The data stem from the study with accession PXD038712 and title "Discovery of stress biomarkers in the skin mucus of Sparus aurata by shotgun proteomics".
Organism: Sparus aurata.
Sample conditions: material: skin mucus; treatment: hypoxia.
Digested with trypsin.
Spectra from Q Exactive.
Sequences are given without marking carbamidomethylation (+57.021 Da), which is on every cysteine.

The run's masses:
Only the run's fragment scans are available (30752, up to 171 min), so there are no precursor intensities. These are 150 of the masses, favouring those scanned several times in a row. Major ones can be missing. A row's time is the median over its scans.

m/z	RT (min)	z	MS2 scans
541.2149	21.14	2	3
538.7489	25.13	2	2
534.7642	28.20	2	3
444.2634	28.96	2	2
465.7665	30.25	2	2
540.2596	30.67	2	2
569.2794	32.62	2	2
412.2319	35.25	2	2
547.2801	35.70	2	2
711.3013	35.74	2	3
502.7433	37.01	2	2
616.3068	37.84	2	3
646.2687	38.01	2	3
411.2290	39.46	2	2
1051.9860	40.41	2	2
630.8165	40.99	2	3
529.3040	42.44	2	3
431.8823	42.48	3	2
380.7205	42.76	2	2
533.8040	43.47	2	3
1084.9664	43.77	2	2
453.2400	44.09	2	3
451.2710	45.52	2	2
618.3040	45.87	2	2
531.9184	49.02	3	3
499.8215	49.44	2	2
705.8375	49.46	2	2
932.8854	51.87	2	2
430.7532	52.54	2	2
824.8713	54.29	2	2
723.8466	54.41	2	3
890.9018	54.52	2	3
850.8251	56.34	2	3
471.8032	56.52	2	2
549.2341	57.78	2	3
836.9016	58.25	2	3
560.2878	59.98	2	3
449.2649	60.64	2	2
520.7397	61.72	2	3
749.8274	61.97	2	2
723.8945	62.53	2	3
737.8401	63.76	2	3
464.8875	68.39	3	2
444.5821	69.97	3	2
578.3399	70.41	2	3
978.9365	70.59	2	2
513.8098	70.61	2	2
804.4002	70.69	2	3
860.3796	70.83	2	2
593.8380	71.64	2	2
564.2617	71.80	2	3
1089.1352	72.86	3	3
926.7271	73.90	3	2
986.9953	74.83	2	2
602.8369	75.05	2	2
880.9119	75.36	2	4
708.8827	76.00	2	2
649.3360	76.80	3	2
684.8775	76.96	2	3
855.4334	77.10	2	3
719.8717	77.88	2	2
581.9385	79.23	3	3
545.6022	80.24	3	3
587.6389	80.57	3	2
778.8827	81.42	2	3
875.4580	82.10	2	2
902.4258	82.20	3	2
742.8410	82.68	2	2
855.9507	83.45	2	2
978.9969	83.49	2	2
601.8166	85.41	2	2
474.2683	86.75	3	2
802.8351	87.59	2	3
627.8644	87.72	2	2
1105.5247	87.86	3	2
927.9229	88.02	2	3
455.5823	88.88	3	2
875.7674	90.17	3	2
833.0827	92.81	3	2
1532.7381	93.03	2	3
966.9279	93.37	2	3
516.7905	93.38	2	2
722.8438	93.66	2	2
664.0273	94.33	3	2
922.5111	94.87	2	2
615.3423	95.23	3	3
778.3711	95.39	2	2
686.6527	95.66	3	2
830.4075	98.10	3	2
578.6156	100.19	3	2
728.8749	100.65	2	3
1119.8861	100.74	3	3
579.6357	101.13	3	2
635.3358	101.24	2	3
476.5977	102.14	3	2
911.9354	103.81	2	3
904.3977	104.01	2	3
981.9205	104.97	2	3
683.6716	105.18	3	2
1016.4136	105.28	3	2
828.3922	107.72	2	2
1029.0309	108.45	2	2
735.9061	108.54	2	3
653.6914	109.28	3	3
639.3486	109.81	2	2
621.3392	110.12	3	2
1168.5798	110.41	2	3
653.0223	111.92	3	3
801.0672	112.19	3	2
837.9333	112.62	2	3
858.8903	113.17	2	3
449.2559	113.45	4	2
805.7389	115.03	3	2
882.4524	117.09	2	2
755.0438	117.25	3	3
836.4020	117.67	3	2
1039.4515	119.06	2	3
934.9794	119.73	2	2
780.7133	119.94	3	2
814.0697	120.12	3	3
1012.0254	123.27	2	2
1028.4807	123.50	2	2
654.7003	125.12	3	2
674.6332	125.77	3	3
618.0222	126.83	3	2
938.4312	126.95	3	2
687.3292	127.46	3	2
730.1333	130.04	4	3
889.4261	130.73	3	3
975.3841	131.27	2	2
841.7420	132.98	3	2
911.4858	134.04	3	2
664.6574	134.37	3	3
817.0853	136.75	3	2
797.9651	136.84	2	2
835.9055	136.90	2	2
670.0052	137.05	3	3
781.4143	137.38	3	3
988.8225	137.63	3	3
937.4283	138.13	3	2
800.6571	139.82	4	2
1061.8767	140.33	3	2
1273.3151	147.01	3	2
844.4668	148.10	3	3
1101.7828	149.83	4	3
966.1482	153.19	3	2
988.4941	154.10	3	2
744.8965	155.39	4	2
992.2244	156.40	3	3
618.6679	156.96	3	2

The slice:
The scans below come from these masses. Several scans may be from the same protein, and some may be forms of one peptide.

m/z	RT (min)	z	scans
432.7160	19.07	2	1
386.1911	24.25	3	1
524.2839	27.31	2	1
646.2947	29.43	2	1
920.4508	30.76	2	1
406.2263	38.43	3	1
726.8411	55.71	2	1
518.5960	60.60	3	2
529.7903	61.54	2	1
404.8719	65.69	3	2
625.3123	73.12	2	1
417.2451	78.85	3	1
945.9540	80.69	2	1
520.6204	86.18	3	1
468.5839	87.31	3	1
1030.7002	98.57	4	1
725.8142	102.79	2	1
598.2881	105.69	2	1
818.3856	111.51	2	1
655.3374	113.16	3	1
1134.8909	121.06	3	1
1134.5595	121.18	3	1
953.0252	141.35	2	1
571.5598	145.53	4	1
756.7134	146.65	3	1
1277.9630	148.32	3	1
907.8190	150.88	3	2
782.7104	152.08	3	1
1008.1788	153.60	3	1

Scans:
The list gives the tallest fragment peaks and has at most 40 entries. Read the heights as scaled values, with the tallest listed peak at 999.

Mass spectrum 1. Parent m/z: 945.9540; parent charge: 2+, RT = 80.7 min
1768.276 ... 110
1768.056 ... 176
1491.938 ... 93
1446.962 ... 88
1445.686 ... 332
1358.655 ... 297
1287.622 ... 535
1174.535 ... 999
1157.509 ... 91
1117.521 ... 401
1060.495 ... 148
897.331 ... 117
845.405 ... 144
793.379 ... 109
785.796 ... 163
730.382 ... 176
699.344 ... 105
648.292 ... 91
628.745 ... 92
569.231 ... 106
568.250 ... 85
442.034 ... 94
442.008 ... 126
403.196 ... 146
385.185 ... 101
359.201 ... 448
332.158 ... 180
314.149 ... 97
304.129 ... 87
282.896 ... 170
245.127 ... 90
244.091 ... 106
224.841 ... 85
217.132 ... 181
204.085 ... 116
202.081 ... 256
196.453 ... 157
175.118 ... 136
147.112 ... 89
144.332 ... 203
Assigned peaks: y1 175.118, b2 202.081, int(PF-CO) 217.132, int(PF) 245.127, int(PFS-H2O) 314.149, int(PFS) 332.158, y3 359.201, int(PFSA) 403.196, b7-H2O 699.344, y7 730.382, y17^2+ 845.405, y10 1060.495, y11 1117.521, y12-NH3 1157.509, y12 1174.535, y13 1287.622, y14 1358.655, y15 1445.686
Candidate: SNPFSALGGNSESGVQPSR
Confidence in the match: 99%
From: Ubiquilin-4 (UBQLN4, A0A671V679)

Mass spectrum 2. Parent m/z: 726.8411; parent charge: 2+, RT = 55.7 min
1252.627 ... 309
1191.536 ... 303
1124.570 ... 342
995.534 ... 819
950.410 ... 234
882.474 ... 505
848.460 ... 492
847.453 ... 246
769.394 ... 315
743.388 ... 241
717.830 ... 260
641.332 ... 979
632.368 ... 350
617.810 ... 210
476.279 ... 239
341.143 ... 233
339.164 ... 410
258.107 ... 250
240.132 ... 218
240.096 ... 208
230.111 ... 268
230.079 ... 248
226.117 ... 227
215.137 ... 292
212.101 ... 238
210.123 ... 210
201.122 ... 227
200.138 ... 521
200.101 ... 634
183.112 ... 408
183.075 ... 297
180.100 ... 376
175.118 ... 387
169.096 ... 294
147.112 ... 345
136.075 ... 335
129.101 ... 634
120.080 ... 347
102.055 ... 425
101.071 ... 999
Assigned peaks: a1 101.071, immonium E 102.055, immonium F 120.080, y1-H2O 129.101, y1 147.112, a2 200.138, b2-H2O 210.123, b3-NH3 339.164, prec-H2O^2+ 717.830, y8 950.410
Candidate: QVQFEEACNLSK
Confidence in the match: 60%
From: Ras-related protein Rab-19 (LOC115595863, A0A671Z1N0), if the peptide is right

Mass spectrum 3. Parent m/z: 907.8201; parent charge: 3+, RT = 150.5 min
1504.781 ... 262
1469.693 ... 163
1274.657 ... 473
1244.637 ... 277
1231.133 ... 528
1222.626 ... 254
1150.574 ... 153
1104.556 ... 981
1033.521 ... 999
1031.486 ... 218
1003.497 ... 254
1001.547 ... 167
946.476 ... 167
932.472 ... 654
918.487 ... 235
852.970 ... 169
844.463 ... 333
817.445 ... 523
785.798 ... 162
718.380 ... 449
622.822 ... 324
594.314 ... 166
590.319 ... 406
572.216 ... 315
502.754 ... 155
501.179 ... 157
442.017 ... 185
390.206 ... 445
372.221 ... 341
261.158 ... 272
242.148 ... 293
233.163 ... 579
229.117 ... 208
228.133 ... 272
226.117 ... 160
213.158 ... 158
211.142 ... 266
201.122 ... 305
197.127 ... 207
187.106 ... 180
Assigned peaks: int(VS) 187.106, int(TV) 201.122, int(VQ) 228.133, a2 233.163, int(GLA) 242.148, b2 261.158, y3 390.206, y5 590.319, y6 718.380, y7 817.445, y8 932.472, y9 1033.521, y10 1104.556, y23-NH3^2+ 1222.626, y23^2+ 1231.133, y12 1274.657, b14 1504.781
Candidate: IFPMGDRLYIGLAGLATDVQTVSQR
Confidence in the match: 90%
From: Proteasome subunit beta (PSMB3, A0A671TMQ0)

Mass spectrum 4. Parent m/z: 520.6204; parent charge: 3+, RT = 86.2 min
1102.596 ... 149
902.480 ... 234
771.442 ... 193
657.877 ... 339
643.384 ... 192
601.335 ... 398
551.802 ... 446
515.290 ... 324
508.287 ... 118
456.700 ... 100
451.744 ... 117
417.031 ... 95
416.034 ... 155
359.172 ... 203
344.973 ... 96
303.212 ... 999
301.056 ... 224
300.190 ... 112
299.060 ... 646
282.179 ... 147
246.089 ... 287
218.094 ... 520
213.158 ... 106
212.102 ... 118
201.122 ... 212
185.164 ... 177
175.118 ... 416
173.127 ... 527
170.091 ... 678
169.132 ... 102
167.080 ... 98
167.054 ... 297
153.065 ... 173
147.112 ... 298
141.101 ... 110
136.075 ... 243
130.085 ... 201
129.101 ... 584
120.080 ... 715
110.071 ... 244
Assigned peaks: int(SL-CO) 173.127, y1 175.118, int(LV-CO) 185.164, int(SL) 201.122, int(LV) 213.158, a2 218.094, b2 246.089, int(LVS-H2O) 282.179, int(LVS) 300.190, y2 303.212, b3 359.172, y7^2+ 451.744, y8^2+ 508.287, y4 515.290, y9^2+ 551.802, y10^2+ 601.335, y5 643.384, y11^2+ 657.877, y6 771.442, y7 902.480, y9 1102.596
Candidate: NMLVSLMQKPDKR
Confidence in the match: 99%
From: Zgc:136872 (LOC115565930, A0A671WTC6)

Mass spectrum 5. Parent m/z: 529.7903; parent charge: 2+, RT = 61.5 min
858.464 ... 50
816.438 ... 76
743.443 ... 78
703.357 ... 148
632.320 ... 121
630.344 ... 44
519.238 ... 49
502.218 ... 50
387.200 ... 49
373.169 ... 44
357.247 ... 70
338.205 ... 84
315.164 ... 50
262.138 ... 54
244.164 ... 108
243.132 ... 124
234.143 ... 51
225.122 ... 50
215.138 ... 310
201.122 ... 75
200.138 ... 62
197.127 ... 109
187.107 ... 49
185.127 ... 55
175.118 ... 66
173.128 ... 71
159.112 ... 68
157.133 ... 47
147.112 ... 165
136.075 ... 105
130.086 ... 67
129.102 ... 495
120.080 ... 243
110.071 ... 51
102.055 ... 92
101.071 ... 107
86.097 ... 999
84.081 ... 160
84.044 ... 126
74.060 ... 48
Assigned peaks: immonium E-H2O 84.044, immonium K-NH3 84.081, immonium L/I 86.097, immonium Q 101.071, a1 102.055, y1-H2O 129.102, y1-NH3 130.086, y1 147.112, int(LA-CO) 157.133, int(LA) 185.127, a2 215.138, b2-H2O 225.122, b2 243.132, y2 262.138, b3-H2O 338.205, y3-H2O 373.169, y4 519.238, y5 632.320, y6 703.357, y7 816.438
Candidate: ELLALQEDK
Confidence in the match: 99%
From: Sarcolemmal membrane-associated protein (SLMAP, A0A671XU84)

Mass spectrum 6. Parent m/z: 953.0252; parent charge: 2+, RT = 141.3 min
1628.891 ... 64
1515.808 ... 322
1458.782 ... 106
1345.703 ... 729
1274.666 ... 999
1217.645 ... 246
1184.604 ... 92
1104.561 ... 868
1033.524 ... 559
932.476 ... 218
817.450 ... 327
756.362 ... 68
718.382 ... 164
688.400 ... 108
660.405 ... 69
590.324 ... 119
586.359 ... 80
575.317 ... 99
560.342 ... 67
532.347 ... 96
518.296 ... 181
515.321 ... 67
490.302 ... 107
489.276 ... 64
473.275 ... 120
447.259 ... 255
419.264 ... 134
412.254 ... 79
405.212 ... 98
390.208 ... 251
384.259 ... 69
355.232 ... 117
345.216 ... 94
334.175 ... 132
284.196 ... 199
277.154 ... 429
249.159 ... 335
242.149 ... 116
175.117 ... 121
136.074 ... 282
Compared with scan 3, this peptide measures about 816.40 Da lighter. Recurring here: scan 3's y3, y5, y6, y7, y8, y9, y10 and y12.
Assigned peaks: immonium Y 136.074, y1 175.117, int(GLA) 242.149, a2 249.159, b2 277.154, int(IGL) 284.196, int(YIG) 334.175, int(IGLA) 355.232, y3 390.208, a4 419.264, b4 447.259, y4 489.276, a5 532.347, b5 560.342, y5 590.324, a7 660.405, b7 688.400, y6 718.382, y7 817.450, y8 932.476, y9 1033.524, y10 1104.561, y11 1217.645, y12 1274.666, y13 1345.703, y14 1458.782, y15 1515.808, y16 1628.891
Candidate: LYIGLAGLATDVQTVSQR
Confidence in the match: 99%
From: Proteasome subunit beta (PSMB3, A0A671TMQ0)

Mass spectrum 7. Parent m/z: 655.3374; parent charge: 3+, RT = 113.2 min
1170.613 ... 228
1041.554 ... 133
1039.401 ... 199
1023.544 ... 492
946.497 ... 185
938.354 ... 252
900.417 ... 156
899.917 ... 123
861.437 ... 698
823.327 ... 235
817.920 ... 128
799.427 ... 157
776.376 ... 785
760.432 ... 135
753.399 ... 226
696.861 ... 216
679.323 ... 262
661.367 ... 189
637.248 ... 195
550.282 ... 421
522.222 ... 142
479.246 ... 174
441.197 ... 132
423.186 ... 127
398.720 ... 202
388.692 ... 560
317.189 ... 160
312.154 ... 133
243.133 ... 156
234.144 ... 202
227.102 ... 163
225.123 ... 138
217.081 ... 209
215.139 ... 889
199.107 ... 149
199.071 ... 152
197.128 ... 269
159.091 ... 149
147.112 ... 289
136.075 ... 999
Assigned peaks: y1 147.112, int(SE-H2O) 199.071, int(PE-CO) 199.107, a2 215.139, int(SE) 217.081, b2-H2O 225.123, int(PE) 227.102, y2 234.144, b2 243.133, b3-H2O 312.154, y8^2+ 388.692, b4-H2O 441.197, y5 479.246, y6 550.282, y7 679.323, y13^2+ 696.861, y14^2+ 753.399, y8 776.376, y15^2+ 817.920, y16^2+ 861.437, b9-H2O 1023.544, b9 1041.554, b10-H2O 1170.613
Candidate: ELSELLRAEFPEAGSTSK
Confidence in the match: 99%
From: Protein S100-G-like (LOC115566665, A0A671W8K6)

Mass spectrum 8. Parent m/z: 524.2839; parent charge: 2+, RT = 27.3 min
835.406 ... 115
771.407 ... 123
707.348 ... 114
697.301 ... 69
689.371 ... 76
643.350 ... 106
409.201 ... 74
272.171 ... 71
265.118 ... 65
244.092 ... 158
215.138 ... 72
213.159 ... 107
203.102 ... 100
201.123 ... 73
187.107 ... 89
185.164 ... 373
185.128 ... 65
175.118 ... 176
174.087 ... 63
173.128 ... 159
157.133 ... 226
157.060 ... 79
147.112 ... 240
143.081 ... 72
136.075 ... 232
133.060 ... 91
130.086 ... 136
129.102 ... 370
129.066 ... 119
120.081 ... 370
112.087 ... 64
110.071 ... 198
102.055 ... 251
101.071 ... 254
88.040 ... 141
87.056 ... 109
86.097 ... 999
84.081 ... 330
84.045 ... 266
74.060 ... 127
Assigned peaks: immonium Q-NH3 84.045, immonium L/I 86.097, immonium N 87.056, immonium Q 101.071, immonium R-NH3 112.087, y1 175.118, a2 185.164, b2 213.159, y7-H2O^2+ 409.201, y6-CH4SO 643.350, y6 707.348, y7-CH4SO 771.407, y7 835.406
Candidate: IVQSNAIM(+15.99)R
Confidence in the match: 90%
From: glutathione transferase (GSTM3, A0A671TME4)

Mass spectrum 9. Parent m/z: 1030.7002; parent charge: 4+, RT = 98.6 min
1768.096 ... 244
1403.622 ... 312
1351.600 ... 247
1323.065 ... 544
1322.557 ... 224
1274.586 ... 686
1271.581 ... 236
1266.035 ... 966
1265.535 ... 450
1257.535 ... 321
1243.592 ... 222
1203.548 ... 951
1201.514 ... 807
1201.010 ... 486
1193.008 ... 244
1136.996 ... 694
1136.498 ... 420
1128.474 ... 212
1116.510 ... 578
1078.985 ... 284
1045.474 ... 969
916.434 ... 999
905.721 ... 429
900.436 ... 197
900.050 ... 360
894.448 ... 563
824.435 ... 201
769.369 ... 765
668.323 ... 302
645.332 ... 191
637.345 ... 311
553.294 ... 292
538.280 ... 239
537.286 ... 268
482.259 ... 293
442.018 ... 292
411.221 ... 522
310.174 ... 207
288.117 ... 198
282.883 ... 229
Assigned peaks: -
Candidate: none found

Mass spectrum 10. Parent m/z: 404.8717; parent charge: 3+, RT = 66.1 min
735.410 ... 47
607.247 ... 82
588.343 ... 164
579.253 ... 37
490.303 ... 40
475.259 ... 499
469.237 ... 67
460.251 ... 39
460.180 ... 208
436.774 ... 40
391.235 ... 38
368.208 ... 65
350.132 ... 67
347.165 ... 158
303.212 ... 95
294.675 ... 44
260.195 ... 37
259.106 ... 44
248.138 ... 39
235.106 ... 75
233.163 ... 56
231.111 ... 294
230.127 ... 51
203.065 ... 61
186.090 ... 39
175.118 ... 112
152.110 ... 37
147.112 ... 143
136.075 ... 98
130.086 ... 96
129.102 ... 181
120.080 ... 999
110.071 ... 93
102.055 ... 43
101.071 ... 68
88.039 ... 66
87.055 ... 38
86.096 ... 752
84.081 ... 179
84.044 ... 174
Assigned peaks: immonium Q-NH3 84.044, immonium K-NH3 84.081, immonium L/I 86.096, immonium D 88.039, a1 101.071, immonium F 120.080, y1-H2O 129.102, y1-NH3 130.086, y1 147.112, y2^2+ 152.110, int(SD) 203.065, int(FS) 235.106, a2 248.138, b2-NH3 259.106, y5^2+ 294.675, y2 303.212, int(FSD) 350.132, y6^2+ 368.208, b4-H2O 460.180, y8^2+ 469.237, y4 475.259, y5 588.343, b5-H2O 607.247, y6 735.410
Candidate: QFSDFLGDRK
Confidence in the match: 99%
From: glutathione transferase (GSTM3, A0A671TME4)

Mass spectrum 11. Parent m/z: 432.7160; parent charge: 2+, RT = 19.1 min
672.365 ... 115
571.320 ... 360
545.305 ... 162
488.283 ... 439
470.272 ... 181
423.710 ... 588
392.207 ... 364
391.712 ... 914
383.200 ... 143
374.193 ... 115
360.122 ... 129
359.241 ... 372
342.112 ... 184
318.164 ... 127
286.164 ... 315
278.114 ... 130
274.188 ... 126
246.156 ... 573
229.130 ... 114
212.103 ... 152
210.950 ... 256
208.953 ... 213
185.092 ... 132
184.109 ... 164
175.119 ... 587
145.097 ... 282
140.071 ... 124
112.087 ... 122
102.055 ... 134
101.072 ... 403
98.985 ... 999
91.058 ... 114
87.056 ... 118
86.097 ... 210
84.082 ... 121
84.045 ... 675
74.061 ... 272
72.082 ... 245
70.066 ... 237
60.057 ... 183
Assigned peaks: immonium T 74.061, immonium E-H2O 84.045, immonium L/I 86.097, a1 101.072, immonium E 102.055, immonium R-NH3 112.087, y1 175.119, b2-H2O 212.103, y2-NH3 229.130, y2 246.156, y5-CH4SO^2+ 286.164, y5^2+ 318.164, y3 359.241, b3-NH3 360.122, prec-H2O^2+ 423.710, y4-H2O 470.272, y4 488.283, y5-CH4SO 571.320, y6-CH4SO 672.365
Candidate: QTM(+15.99)ELAR
Confidence in the match: 99%
From: Ubiquilin-4 (UBQLN4, A0A671V679)

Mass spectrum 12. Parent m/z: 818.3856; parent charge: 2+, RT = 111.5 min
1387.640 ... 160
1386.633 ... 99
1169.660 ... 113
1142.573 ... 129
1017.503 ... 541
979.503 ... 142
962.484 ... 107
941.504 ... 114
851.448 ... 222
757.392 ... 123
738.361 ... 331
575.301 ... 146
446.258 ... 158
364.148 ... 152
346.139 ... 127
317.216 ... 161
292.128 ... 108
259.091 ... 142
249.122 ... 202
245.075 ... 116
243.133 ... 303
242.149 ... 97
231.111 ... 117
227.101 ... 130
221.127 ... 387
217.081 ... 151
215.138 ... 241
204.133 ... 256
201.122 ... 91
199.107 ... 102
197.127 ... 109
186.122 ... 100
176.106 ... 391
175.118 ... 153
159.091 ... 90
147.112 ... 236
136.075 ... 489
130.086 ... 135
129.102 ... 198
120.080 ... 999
Assigned peaks: -
Candidate: none found

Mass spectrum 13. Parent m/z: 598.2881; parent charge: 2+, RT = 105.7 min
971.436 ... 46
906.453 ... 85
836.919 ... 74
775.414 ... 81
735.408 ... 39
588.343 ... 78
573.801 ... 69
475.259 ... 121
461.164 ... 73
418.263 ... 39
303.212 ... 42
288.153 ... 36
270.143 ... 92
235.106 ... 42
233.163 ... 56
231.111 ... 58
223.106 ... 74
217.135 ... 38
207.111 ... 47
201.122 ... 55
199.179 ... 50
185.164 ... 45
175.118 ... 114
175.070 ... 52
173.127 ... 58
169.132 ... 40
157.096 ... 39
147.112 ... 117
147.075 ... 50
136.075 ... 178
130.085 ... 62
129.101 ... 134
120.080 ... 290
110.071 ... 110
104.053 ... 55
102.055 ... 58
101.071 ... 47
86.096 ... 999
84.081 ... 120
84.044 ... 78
Against scan 10, this peptide measures about 17.03 Da lighter. Shared peaks include scan 10's y1, y2, y4, y5 and y6.
Assigned peaks: a1 84.044, immonium K-NH3 84.081, immonium L/I 86.096, immonium Q 101.071, immonium F 120.080, y1-H2O 129.101, y1-NH3 130.085, y1 147.112, int(FS-CO) 207.111, a2 231.111, int(FS) 235.106, y2 303.212, b4 461.164, y4 475.259, y5 588.343, y6 735.408
Candidate: (-17.03)-QFSDFLGDRK
Confidence in the match: 99%
From: glutathione transferase (GSTM3, A0A671TME4)
Probably mixed in: SSLMDIEASLK (2+, m/z 597.31): b2 175.070, b3 288.153, y4 418.263, y7 775.414, y8 906.453

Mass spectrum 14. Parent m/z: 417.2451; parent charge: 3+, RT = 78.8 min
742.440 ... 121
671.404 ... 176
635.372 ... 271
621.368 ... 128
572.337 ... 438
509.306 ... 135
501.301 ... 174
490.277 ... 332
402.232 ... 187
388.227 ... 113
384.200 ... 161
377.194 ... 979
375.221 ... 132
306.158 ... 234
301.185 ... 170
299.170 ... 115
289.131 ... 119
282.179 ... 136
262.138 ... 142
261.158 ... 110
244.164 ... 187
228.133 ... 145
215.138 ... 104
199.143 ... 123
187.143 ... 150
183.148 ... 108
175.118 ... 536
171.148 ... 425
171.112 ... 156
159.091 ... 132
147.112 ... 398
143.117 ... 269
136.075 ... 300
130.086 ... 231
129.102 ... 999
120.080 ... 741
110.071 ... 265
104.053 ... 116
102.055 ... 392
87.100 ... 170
Assigned peaks: -
Candidate: unassigned

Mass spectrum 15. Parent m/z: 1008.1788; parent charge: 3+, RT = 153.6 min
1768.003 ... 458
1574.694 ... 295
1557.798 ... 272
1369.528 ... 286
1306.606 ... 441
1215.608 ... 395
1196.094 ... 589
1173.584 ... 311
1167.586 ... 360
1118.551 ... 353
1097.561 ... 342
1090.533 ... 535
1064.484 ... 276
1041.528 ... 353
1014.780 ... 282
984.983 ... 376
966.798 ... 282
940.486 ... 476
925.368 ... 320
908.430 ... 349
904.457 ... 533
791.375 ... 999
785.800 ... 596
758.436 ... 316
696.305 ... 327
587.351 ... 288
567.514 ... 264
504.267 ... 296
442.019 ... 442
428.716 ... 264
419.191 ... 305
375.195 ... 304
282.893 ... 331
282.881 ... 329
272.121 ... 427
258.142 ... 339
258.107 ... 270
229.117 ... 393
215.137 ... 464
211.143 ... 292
Assigned peaks: y2-H2O 258.142, y4 504.267, y7 791.375, y8 904.457, b8 908.430, y9 1090.533, y11 1306.606
Candidate: LSYSTDLQPLLSDLGLSEWLADTDLEK
Confidence in the match: 90%
From: Serpin domain-containing protein (serpinf1, A0A671VCP1)

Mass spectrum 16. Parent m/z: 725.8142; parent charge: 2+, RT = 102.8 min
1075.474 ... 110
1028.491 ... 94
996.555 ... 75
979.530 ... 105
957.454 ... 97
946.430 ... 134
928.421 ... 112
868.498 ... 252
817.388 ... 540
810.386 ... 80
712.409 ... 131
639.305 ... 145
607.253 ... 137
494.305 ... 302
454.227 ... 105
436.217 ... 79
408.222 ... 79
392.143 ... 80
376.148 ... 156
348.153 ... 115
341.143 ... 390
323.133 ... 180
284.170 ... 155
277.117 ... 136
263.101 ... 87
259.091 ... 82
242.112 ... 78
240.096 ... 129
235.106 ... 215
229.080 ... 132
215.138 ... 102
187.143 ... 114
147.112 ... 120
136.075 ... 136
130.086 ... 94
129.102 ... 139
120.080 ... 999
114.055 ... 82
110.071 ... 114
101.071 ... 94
Assigned peaks: b1 114.055, immonium F 120.080, y1-H2O 129.102, y1-NH3 130.086, y1 147.112, b2 229.080, int(DF-CO) 235.106, int(EE) 259.091, int(DF) 263.101, int(FE) 277.117, a3 348.153, b3 376.148, int(DFE) 392.143, y5 607.253, y7 817.388, y8-H2O 928.421, y8 946.430, y9 1075.474
Candidate: (+42.01)-ADFEEPLSDEEK
Confidence in the match: 99%
From: F-actin-capping protein subunit alpha (capza1b, A0A671UWB1)

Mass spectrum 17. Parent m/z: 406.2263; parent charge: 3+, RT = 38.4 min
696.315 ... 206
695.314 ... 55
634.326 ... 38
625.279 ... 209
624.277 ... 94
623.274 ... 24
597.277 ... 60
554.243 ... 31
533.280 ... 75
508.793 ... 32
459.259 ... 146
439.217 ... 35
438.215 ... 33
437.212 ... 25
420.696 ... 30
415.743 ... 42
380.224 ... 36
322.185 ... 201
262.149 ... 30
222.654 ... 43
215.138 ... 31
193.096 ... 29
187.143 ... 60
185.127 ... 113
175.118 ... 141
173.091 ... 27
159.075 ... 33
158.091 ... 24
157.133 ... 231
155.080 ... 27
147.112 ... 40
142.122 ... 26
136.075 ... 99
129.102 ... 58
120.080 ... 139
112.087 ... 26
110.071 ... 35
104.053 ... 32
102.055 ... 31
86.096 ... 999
Assigned peaks: immonium L/I 86.096, a1 102.055, immonium R-NH3 112.087, int(AI-CO) 157.133, y1-NH3 158.091, int(SA) 159.075, a2 173.091, y1 175.118, int(AI) 185.127, y3^2+ 222.654, y6^2+ 380.224, y7^2+ 415.743, y8^2+ 459.259, y9^2+ 508.793
Candidate: EAVSAISDIRR
Confidence in the match: 99%
From: ADP-dependent glucokinase (ADPGK, A0A671WY91)

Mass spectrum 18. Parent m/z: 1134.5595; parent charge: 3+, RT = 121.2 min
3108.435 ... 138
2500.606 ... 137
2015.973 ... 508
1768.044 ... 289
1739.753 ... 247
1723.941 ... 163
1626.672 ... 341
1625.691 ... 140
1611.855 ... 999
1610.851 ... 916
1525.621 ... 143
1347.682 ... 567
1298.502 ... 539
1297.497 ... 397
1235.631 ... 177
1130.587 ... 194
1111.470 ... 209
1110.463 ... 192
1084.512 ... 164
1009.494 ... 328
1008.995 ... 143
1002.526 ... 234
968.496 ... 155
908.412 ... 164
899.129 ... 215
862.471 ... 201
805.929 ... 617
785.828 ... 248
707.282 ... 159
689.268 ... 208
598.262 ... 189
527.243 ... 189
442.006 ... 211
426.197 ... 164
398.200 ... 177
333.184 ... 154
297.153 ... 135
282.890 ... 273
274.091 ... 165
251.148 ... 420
Assigned peaks: b7-H2O 689.268, b7 707.282, y16^2+ 805.929, y17^2+ 862.471, y10 1002.526, y11 1130.587, y27^2+ 1347.682, y16 1610.851, y16 isotope 1611.855, y17 1723.941
Candidate: SLMGCGTPQGDTSANTVLPNGLVQGHAYAVTGVK selected as M+1
Confidence in the match: 60%
From: a variant or close relative of Zgc:136872 (LOC115565930, A0A671WTC6), if the peptide is right

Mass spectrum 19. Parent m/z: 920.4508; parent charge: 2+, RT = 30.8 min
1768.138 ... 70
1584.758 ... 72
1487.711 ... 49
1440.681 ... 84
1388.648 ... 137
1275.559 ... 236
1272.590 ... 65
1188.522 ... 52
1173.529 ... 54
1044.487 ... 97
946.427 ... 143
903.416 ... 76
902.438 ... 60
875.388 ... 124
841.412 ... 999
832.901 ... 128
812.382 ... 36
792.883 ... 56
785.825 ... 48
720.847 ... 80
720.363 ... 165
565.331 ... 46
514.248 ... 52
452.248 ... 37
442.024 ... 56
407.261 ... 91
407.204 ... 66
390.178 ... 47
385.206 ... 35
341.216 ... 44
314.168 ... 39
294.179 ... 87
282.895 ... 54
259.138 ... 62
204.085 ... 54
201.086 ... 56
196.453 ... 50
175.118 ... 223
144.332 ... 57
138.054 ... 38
Assigned peaks: b3 385.206, b4 514.248, b10 1275.559
Candidate: RPMETFFDNHHPALK
Confidence in the match: 25%
Lower-ranked matches: EAALEADDQGAPGRQRR, 5%
From: PH and SEC7 domain-containing protein 1-like (LOC115570944, A0A671YED4), if the peptide is right

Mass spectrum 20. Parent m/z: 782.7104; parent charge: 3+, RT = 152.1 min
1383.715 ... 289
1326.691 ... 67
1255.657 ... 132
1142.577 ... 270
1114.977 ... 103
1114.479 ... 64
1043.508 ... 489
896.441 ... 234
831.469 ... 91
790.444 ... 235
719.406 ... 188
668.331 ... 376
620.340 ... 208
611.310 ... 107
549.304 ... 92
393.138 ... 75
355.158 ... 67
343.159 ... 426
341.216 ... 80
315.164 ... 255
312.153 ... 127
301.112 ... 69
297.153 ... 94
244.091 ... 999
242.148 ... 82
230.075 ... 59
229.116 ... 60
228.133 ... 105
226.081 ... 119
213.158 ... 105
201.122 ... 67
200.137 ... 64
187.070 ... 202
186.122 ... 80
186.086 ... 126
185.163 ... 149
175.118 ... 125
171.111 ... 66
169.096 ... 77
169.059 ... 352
Assigned peaks: b2-H2O 169.059, int(IG) 171.111, y1 175.118, int(LV-CO) 185.163, b2 187.070, int(EV-CO) 201.122, int(LV) 213.158, b3-H2O 226.081, int(VGA) 228.133, int(EV) 229.116, int(GGD) 230.075, int(GAL) 242.148, b3 244.091, y5-H2O^2+ 297.153, a4 315.164, int(VGAL) 341.216, b4 343.159, int(YGGD) 393.138, y5 611.310, y6 668.331, y8 896.441, y9 1043.508, y10 1142.577, y11 1255.657, y12 1326.691, y13 1383.715
Candidate: (+42.01)-SGGVYGGDEVGALVFDIGSYSVR
Confidence in the match: 99%
From: Actin-like protein 6A (ACTL6A, A0A671Z003)
Probably mixed in: GQDMETEAHQNKLEEMINELAVAMTAVK (4+, m/z 783.38): b2 186.086, b3 301.112, y5 549.304, y6 620.340, y7 719.406, y8 790.444

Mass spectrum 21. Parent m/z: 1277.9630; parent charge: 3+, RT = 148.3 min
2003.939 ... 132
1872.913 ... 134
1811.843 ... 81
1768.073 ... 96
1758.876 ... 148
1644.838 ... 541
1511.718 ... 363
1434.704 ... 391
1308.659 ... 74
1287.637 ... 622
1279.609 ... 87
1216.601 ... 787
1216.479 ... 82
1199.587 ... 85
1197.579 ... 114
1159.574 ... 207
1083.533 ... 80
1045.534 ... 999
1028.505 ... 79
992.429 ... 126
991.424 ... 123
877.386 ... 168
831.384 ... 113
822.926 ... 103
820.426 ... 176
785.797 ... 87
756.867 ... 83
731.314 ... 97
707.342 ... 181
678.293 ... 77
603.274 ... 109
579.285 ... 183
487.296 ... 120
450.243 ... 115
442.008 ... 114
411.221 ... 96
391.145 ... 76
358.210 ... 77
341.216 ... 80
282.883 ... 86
Assigned peaks: int(QVL) 341.216, int(PLF) 358.210, int(MMQ) 391.145, int(PELA) 411.221, y3 450.243, y4 579.285, b6 678.293, y5 707.342, b7-H2O 731.314, y6 820.426, y14^2+ 822.926, b8 877.386, b9 991.424, b9 isotope 992.429, y8-NH3 1028.505, y8 1045.534, y9 1159.574, y10 1216.601, y11 1287.637, y12 1434.704, y14 1644.838, y15 1758.876, b17-NH3 1811.843, y16 1872.913
Candidate: SMMQSLAQNPELASQVLMNNPLFAGNPQLQEQFR
Confidence in the match: 90%
From: Ubiquilin-4 (UBQLN4, A0A671V679)

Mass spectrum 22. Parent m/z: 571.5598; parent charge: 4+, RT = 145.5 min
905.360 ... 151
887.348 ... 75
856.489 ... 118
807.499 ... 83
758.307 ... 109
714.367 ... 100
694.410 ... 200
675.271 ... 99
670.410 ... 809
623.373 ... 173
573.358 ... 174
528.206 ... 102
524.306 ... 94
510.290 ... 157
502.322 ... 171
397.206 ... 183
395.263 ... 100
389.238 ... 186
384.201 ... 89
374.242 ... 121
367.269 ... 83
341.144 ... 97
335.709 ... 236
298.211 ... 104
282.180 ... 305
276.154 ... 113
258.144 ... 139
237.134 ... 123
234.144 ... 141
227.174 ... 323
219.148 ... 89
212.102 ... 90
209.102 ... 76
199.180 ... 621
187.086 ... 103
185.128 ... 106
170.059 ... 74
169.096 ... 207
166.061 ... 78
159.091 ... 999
Assigned peaks: immonium W 159.091, int(PA) 169.096, int(AL) 185.128, a2 199.180, int(PN) 212.102, b2 227.174, int(VH) 237.134, y2-H2O 258.144, y2 276.154, int(PAL) 282.180, int(ALL) 298.211, y6^2+ 335.709, int(PNE) 341.144, b3 374.242, int(FVH) 384.201, y3 389.238, int(PALL) 395.263, y4 502.322, b9-H2O^2+ 510.290, int(PALLE) 524.306, y5 573.358, y6 670.410, b12^2+ 714.367, y7 856.489
Candidate: LIFVHSKDPNEFWPALLEK
Confidence in the match: 90%
From: Zgc:136872 (LOC115565930, A0A671WTC6)

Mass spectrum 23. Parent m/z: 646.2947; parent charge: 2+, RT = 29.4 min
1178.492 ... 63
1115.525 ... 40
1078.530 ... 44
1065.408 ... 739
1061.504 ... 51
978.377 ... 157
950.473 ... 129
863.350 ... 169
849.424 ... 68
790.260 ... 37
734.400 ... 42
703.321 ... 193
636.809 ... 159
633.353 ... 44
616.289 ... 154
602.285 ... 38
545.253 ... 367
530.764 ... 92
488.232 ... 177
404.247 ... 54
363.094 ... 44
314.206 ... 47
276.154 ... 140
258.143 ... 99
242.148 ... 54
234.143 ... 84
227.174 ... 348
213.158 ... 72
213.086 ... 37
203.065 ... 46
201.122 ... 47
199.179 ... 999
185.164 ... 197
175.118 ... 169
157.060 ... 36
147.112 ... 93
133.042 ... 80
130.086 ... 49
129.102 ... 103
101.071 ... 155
Assigned peaks: y1-H2O 129.102, y1-NH3 130.086, immonium C(cam) 133.042, y1 147.112, a2 199.179, int(LS) 201.122, int(SD) 203.065, int(PD) 213.086, b2 227.174, y2-H2O 258.143, y2 276.154, b3 314.206, int(SDC) 363.094, y4 488.232, y5 545.253, y6 616.289, y7 703.321, y8 863.350, y9 978.377, y10 1065.408, y11 1178.492
Candidate: LLSDCSAGPDEK
Confidence in the match: 99%
From: Zgc:136872 (LOC115565930, A0A671WTC6)
Probably mixed in: VLQTDTTQGISK (2+, m/z 645.85): b2 213.158, y2 234.143, y4 404.247, y6 633.353, y7 734.400, y8 849.424, y9 950.473, y10 1078.530

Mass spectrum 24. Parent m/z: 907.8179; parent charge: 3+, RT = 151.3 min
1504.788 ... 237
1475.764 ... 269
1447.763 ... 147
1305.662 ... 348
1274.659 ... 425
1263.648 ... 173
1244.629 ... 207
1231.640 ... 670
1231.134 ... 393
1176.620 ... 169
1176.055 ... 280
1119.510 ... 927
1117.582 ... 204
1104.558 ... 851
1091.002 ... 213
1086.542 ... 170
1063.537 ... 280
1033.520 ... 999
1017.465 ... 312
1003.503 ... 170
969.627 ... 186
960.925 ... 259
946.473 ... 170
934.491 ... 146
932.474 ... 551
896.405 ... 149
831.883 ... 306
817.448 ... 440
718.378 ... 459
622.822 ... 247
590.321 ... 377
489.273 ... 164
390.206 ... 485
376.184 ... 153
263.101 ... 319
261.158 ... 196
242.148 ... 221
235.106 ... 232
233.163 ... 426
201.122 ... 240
Same precursor as scan 3. The peaks in common include scan 3's y5, y6, y7, y8, y9, y10, y12 and y23^2+.
Assigned peaks: int(TV) 201.122, a2 233.163, int(GLA) 242.148, b2 261.158, y3 390.206, y4 489.273, y5 590.321, y6 718.378, y7 817.448, y8 932.474, y9 1033.520, y10-H2O 1086.542, y10 1104.558, y23^2+ 1231.134, y23^2+ isotope 1231.640, b11 1263.648, y12 1274.659, b13 1447.763, b14 1504.788
Candidate: IFPMGDRLYIGLAGLATDVQTVSQR
Confidence in the match: 99%
From: Proteasome subunit beta (PSMB3, A0A671TMQ0)

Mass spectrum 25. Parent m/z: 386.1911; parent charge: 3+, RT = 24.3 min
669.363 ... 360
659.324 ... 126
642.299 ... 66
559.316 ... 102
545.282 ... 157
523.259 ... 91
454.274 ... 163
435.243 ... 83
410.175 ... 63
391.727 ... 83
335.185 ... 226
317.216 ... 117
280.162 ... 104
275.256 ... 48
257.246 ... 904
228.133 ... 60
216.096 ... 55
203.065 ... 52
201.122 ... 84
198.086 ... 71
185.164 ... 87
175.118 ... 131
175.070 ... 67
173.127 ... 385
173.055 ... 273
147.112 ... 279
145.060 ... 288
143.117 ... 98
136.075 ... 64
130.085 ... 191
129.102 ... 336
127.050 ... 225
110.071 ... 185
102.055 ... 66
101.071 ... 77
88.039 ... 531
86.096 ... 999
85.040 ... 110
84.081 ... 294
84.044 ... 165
Assigned peaks: immonium Q-NH3 84.044, immonium K-NH3 84.081, immonium L/I 86.096, a1 88.039, immonium Q 101.071, immonium H 110.071, y1-H2O 129.102, y1-NH3 130.085, a2 145.060, y1 147.112, b2 173.055, int(SL-CO) 173.127, int(DS-CO) 175.070, int(SQ-H2O) 198.086, int(SL) 201.122, int(DS) 203.065, int(SQ) 216.096, y3 317.216, y6^2+ 335.185, y7^2+ 391.727, int(SQHG) 410.175, y8^2+ 435.243, y4 454.274, y6 669.363
Candidate: DGDSLSQHGIK
Confidence in the match: 99%
From: Ubiquilin-4 (UBQLN4, A0A671V679)

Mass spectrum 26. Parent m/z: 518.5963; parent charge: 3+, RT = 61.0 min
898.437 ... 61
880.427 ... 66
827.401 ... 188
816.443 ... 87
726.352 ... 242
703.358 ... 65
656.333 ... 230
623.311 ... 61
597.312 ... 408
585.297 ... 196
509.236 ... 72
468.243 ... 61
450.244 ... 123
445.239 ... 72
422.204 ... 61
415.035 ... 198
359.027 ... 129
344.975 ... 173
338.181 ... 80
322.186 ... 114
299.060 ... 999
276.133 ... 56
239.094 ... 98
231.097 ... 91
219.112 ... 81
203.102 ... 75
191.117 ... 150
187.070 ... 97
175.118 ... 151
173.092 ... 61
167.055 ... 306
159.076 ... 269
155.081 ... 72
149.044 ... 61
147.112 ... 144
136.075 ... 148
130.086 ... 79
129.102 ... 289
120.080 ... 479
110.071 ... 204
Assigned peaks: immonium F 120.080, y1 175.118, y2 322.186, y3 450.244, b7 585.297, y4 597.312, b8 656.333, y5 726.352, y6 827.401, y7-H2O 880.427, y7 898.437
Candidate: KAEAGAGAATEFQFR
Confidence in the match: 99%
From: Ribosomal protein S10 (RPS10, A0A671YT25)

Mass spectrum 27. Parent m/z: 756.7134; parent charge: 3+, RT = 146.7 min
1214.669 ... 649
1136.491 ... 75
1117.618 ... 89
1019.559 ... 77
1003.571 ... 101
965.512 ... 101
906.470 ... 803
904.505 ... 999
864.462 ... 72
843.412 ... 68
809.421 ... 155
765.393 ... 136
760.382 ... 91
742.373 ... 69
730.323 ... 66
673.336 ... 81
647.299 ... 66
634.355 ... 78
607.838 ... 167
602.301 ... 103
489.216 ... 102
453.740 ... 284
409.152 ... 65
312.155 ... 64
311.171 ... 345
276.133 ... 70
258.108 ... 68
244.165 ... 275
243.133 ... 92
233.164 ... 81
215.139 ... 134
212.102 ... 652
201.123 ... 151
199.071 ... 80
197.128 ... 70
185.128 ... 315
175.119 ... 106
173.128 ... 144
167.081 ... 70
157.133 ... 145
Assigned peaks: y4-NH3^2+ 201.123, a2 215.139, b2 243.133, y8^2+ 453.740, int(PPYM) 489.216, int(PPYMI) 602.301, b5 647.299, int(PPYMIA) 673.336, b6-H2O 742.373, b6 760.382, y7 809.421, y8 906.470, y9 1019.559, b9 1136.491
Candidate: ELFQELSCEIIPPYMIASK
Confidence in the match: 90%
From: Actin-like protein 6A (ACTL6A, A0A671Z003)
Probably mixed in: ALIPNVPFQMLLR (2+, m/z 756.44): y1 175.119, b2 185.128, y7 904.505, y8 1003.571, y9 1117.618, y10 1214.669

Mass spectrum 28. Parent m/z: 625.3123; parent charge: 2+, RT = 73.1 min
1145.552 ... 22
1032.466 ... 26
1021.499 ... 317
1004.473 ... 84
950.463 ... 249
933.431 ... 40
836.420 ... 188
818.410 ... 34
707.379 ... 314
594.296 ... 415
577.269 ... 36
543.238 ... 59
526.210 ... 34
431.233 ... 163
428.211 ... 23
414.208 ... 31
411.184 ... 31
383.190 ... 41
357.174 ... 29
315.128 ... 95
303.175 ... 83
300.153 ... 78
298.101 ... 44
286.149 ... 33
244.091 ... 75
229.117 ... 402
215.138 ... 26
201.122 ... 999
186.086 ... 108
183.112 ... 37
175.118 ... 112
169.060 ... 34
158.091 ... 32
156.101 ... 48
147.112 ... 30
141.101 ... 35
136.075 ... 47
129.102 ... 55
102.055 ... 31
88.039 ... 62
Assigned peaks: -
Candidate: no reliable match

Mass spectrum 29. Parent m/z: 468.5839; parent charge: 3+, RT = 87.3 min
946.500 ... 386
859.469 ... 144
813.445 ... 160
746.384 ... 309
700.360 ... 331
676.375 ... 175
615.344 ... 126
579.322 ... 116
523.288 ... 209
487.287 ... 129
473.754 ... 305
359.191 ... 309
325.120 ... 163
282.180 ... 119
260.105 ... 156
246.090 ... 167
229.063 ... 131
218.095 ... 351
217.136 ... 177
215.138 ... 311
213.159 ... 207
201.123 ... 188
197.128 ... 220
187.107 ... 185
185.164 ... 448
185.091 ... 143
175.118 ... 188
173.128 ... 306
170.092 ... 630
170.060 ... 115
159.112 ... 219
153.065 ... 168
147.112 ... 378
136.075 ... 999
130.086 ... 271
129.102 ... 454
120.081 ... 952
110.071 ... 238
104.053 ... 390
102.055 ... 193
Relative to scan 4, the neutral mass is about 156.11 Da lighter. Shared peaks include that scan's b2. Shifted by that mass, divided by the ion's charge: scan 4's y5 to 487.287 (y4 here), y6 to 615.344 (y5 here), y7 to 746.384 (y6 here), y9 to 946.500 (y8 here), y9^2+ to 473.754 (y8^2+ here).
Assigned peaks: immonium M 104.053, y1-H2O 129.102, y1-NH3 130.086, y1 147.112, a2 218.095, b2-NH3 229.063, b2 246.090, y3 359.191, y8^2+ 473.754, y4 487.287, y5 615.344, y6 746.384, y7 859.469, y8 946.500
Candidate: NMLVSLMQKPDK
Confidence in the match: 99%
From: Zgc:136872 (LOC115565930, A0A671WTC6)

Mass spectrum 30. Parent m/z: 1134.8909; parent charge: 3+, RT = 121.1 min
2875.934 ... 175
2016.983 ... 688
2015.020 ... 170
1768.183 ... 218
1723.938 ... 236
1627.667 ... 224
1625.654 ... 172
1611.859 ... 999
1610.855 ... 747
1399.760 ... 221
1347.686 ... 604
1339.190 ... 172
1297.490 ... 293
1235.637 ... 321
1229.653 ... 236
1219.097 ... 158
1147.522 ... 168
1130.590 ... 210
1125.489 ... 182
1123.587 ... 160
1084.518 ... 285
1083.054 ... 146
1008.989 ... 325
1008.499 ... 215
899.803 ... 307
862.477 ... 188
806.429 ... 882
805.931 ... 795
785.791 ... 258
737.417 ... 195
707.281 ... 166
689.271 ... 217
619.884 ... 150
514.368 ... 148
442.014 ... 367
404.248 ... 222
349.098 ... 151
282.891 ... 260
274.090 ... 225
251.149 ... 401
Assigned peaks: int(MGC) 349.098, y4 404.248, b7-H2O 689.271, b7 707.281, y7 737.417, y16^2+ 805.931, y16^2+ isotope 806.429, y17^2+ 862.477, y11 1130.590, y12 1229.653, y27^2+ 1347.686, y14 1399.760, y16 1610.855, y16 isotope 1611.859, y17 1723.938
Candidate: SLMGCGTPQGDTSANTVLPNGLVQGHAYAVTGVK selected as M+2
Confidence in the match: 55%
From: a variant or close relative of Zgc:136872 (LOC115565930, A0A671WTC6), if the peptide is right

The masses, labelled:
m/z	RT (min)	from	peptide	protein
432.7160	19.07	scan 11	QTM(+15.99)ELAR	UBQLN4
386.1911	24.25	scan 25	DGDSLSQHGIK	UBQLN4
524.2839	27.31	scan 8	IVQSNAIM(+15.99)R	GSTM3
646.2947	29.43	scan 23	LLSDCSAGPDEK	Zgc:136872 (A0A671WTC6)
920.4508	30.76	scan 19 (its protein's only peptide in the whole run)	RPMETFFDNHHPALK (only a guess)	PH and SEC7 domain-containing protein 1-like (A0A671YED4), if the peptide is right (rests on one peptide)
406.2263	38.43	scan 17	EAVSAISDIRR	ADPGK
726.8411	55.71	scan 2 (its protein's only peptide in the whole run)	QVQFEEACNLSK (uncertain)	Ras-related protein Rab-19 (A0A671Z1N0), if the peptide is right (rests on one peptide)
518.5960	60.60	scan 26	KAEAGAGAATEFQFR	RPS10
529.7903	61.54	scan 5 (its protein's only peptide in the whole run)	ELLALQEDK	SLMAP (rests on one peptide)
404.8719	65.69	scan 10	QFSDFLGDRK	GSTM3
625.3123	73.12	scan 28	unassigned	-
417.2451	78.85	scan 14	unassigned	-
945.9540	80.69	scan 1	SNPFSALGGNSESGVQPSR	UBQLN4
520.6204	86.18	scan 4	NMLVSLMQKPDKR	Zgc:136872 (A0A671WTC6)
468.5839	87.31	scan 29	NMLVSLMQKPDK	Zgc:136872 (A0A671WTC6)
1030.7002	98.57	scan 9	unassigned	-
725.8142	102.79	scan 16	(+42.01)-ADFEEPLSDEEK	capza1b
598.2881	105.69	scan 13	(-17.03)-QFSDFLGDRK	GSTM3
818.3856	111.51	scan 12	unassigned	-
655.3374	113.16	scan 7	ELSELLRAEFPEAGSTSK	Protein S100-G-like (A0A671W8K6)
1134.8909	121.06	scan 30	SLMGCGTPQGDTSANTVLPNGLVQGHAYAVTGVK selected as M+2 (uncertain)	a variant or close relative of Zgc:136872 (A0A671WTC6), if the peptide is right
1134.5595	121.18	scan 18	SLMGCGTPQGDTSANTVLPNGLVQGHAYAVTGVK selected as M+1 (uncertain)	a variant or close relative of Zgc:136872 (A0A671WTC6), if the peptide is right
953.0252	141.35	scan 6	LYIGLAGLATDVQTVSQR	PSMB3
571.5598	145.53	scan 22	LIFVHSKDPNEFWPALLEK	Zgc:136872 (A0A671WTC6)
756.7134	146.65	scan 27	ELFQELSCEIIPPYMIASK	ACTL6A
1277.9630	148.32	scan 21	SMMQSLAQNPELASQVLMNNPLFAGNPQLQEQFR	UBQLN4
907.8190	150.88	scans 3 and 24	IFPMGDRLYIGLAGLATDVQTVSQR	PSMB3
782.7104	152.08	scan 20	(+42.01)-SGGVYGGDEVGALVFDIGSYSVR	ACTL6A
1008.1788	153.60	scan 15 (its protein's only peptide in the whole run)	LSYSTDLQPLLSDLGLSEWLADTDLEK	serpinf1 (rests on one peptide)

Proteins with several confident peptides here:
- Scans 1, 11, 21 and 25: 4 peptides of Ubiquilin-4 (UBQLN4, A0A671V679). These scans cover residues 92-102, 253-259, 309-327 and 413-446 of its 642 residues.
- Scans 3, 6 and 24: 2 peptides of Proteasome subunit beta (PSMB3, A0A671TMQ0). These scans cover residues 39-63 of its 202 residues.
- Scans 4, 22, 23 and 29: 4 peptides of Zgc:136872 (LOC115565930, A0A671WTC6). These scans cover residues 165-183 and 393-417 of its 628 residues. Scans 18 and 30 may belong here too.
- Scans 8, 10 and 13: 2 peptides of glutathione transferase (GSTM3, A0A671TME4). These scans cover residues 70-78 and 136-145 of its 219 residues.
- Scans 20 and 27: 2 peptides of Actin-like protein 6A (ACTL6A, A0A671Z003). These scans cover residues 2-24 and 208-226 of its 429 residues.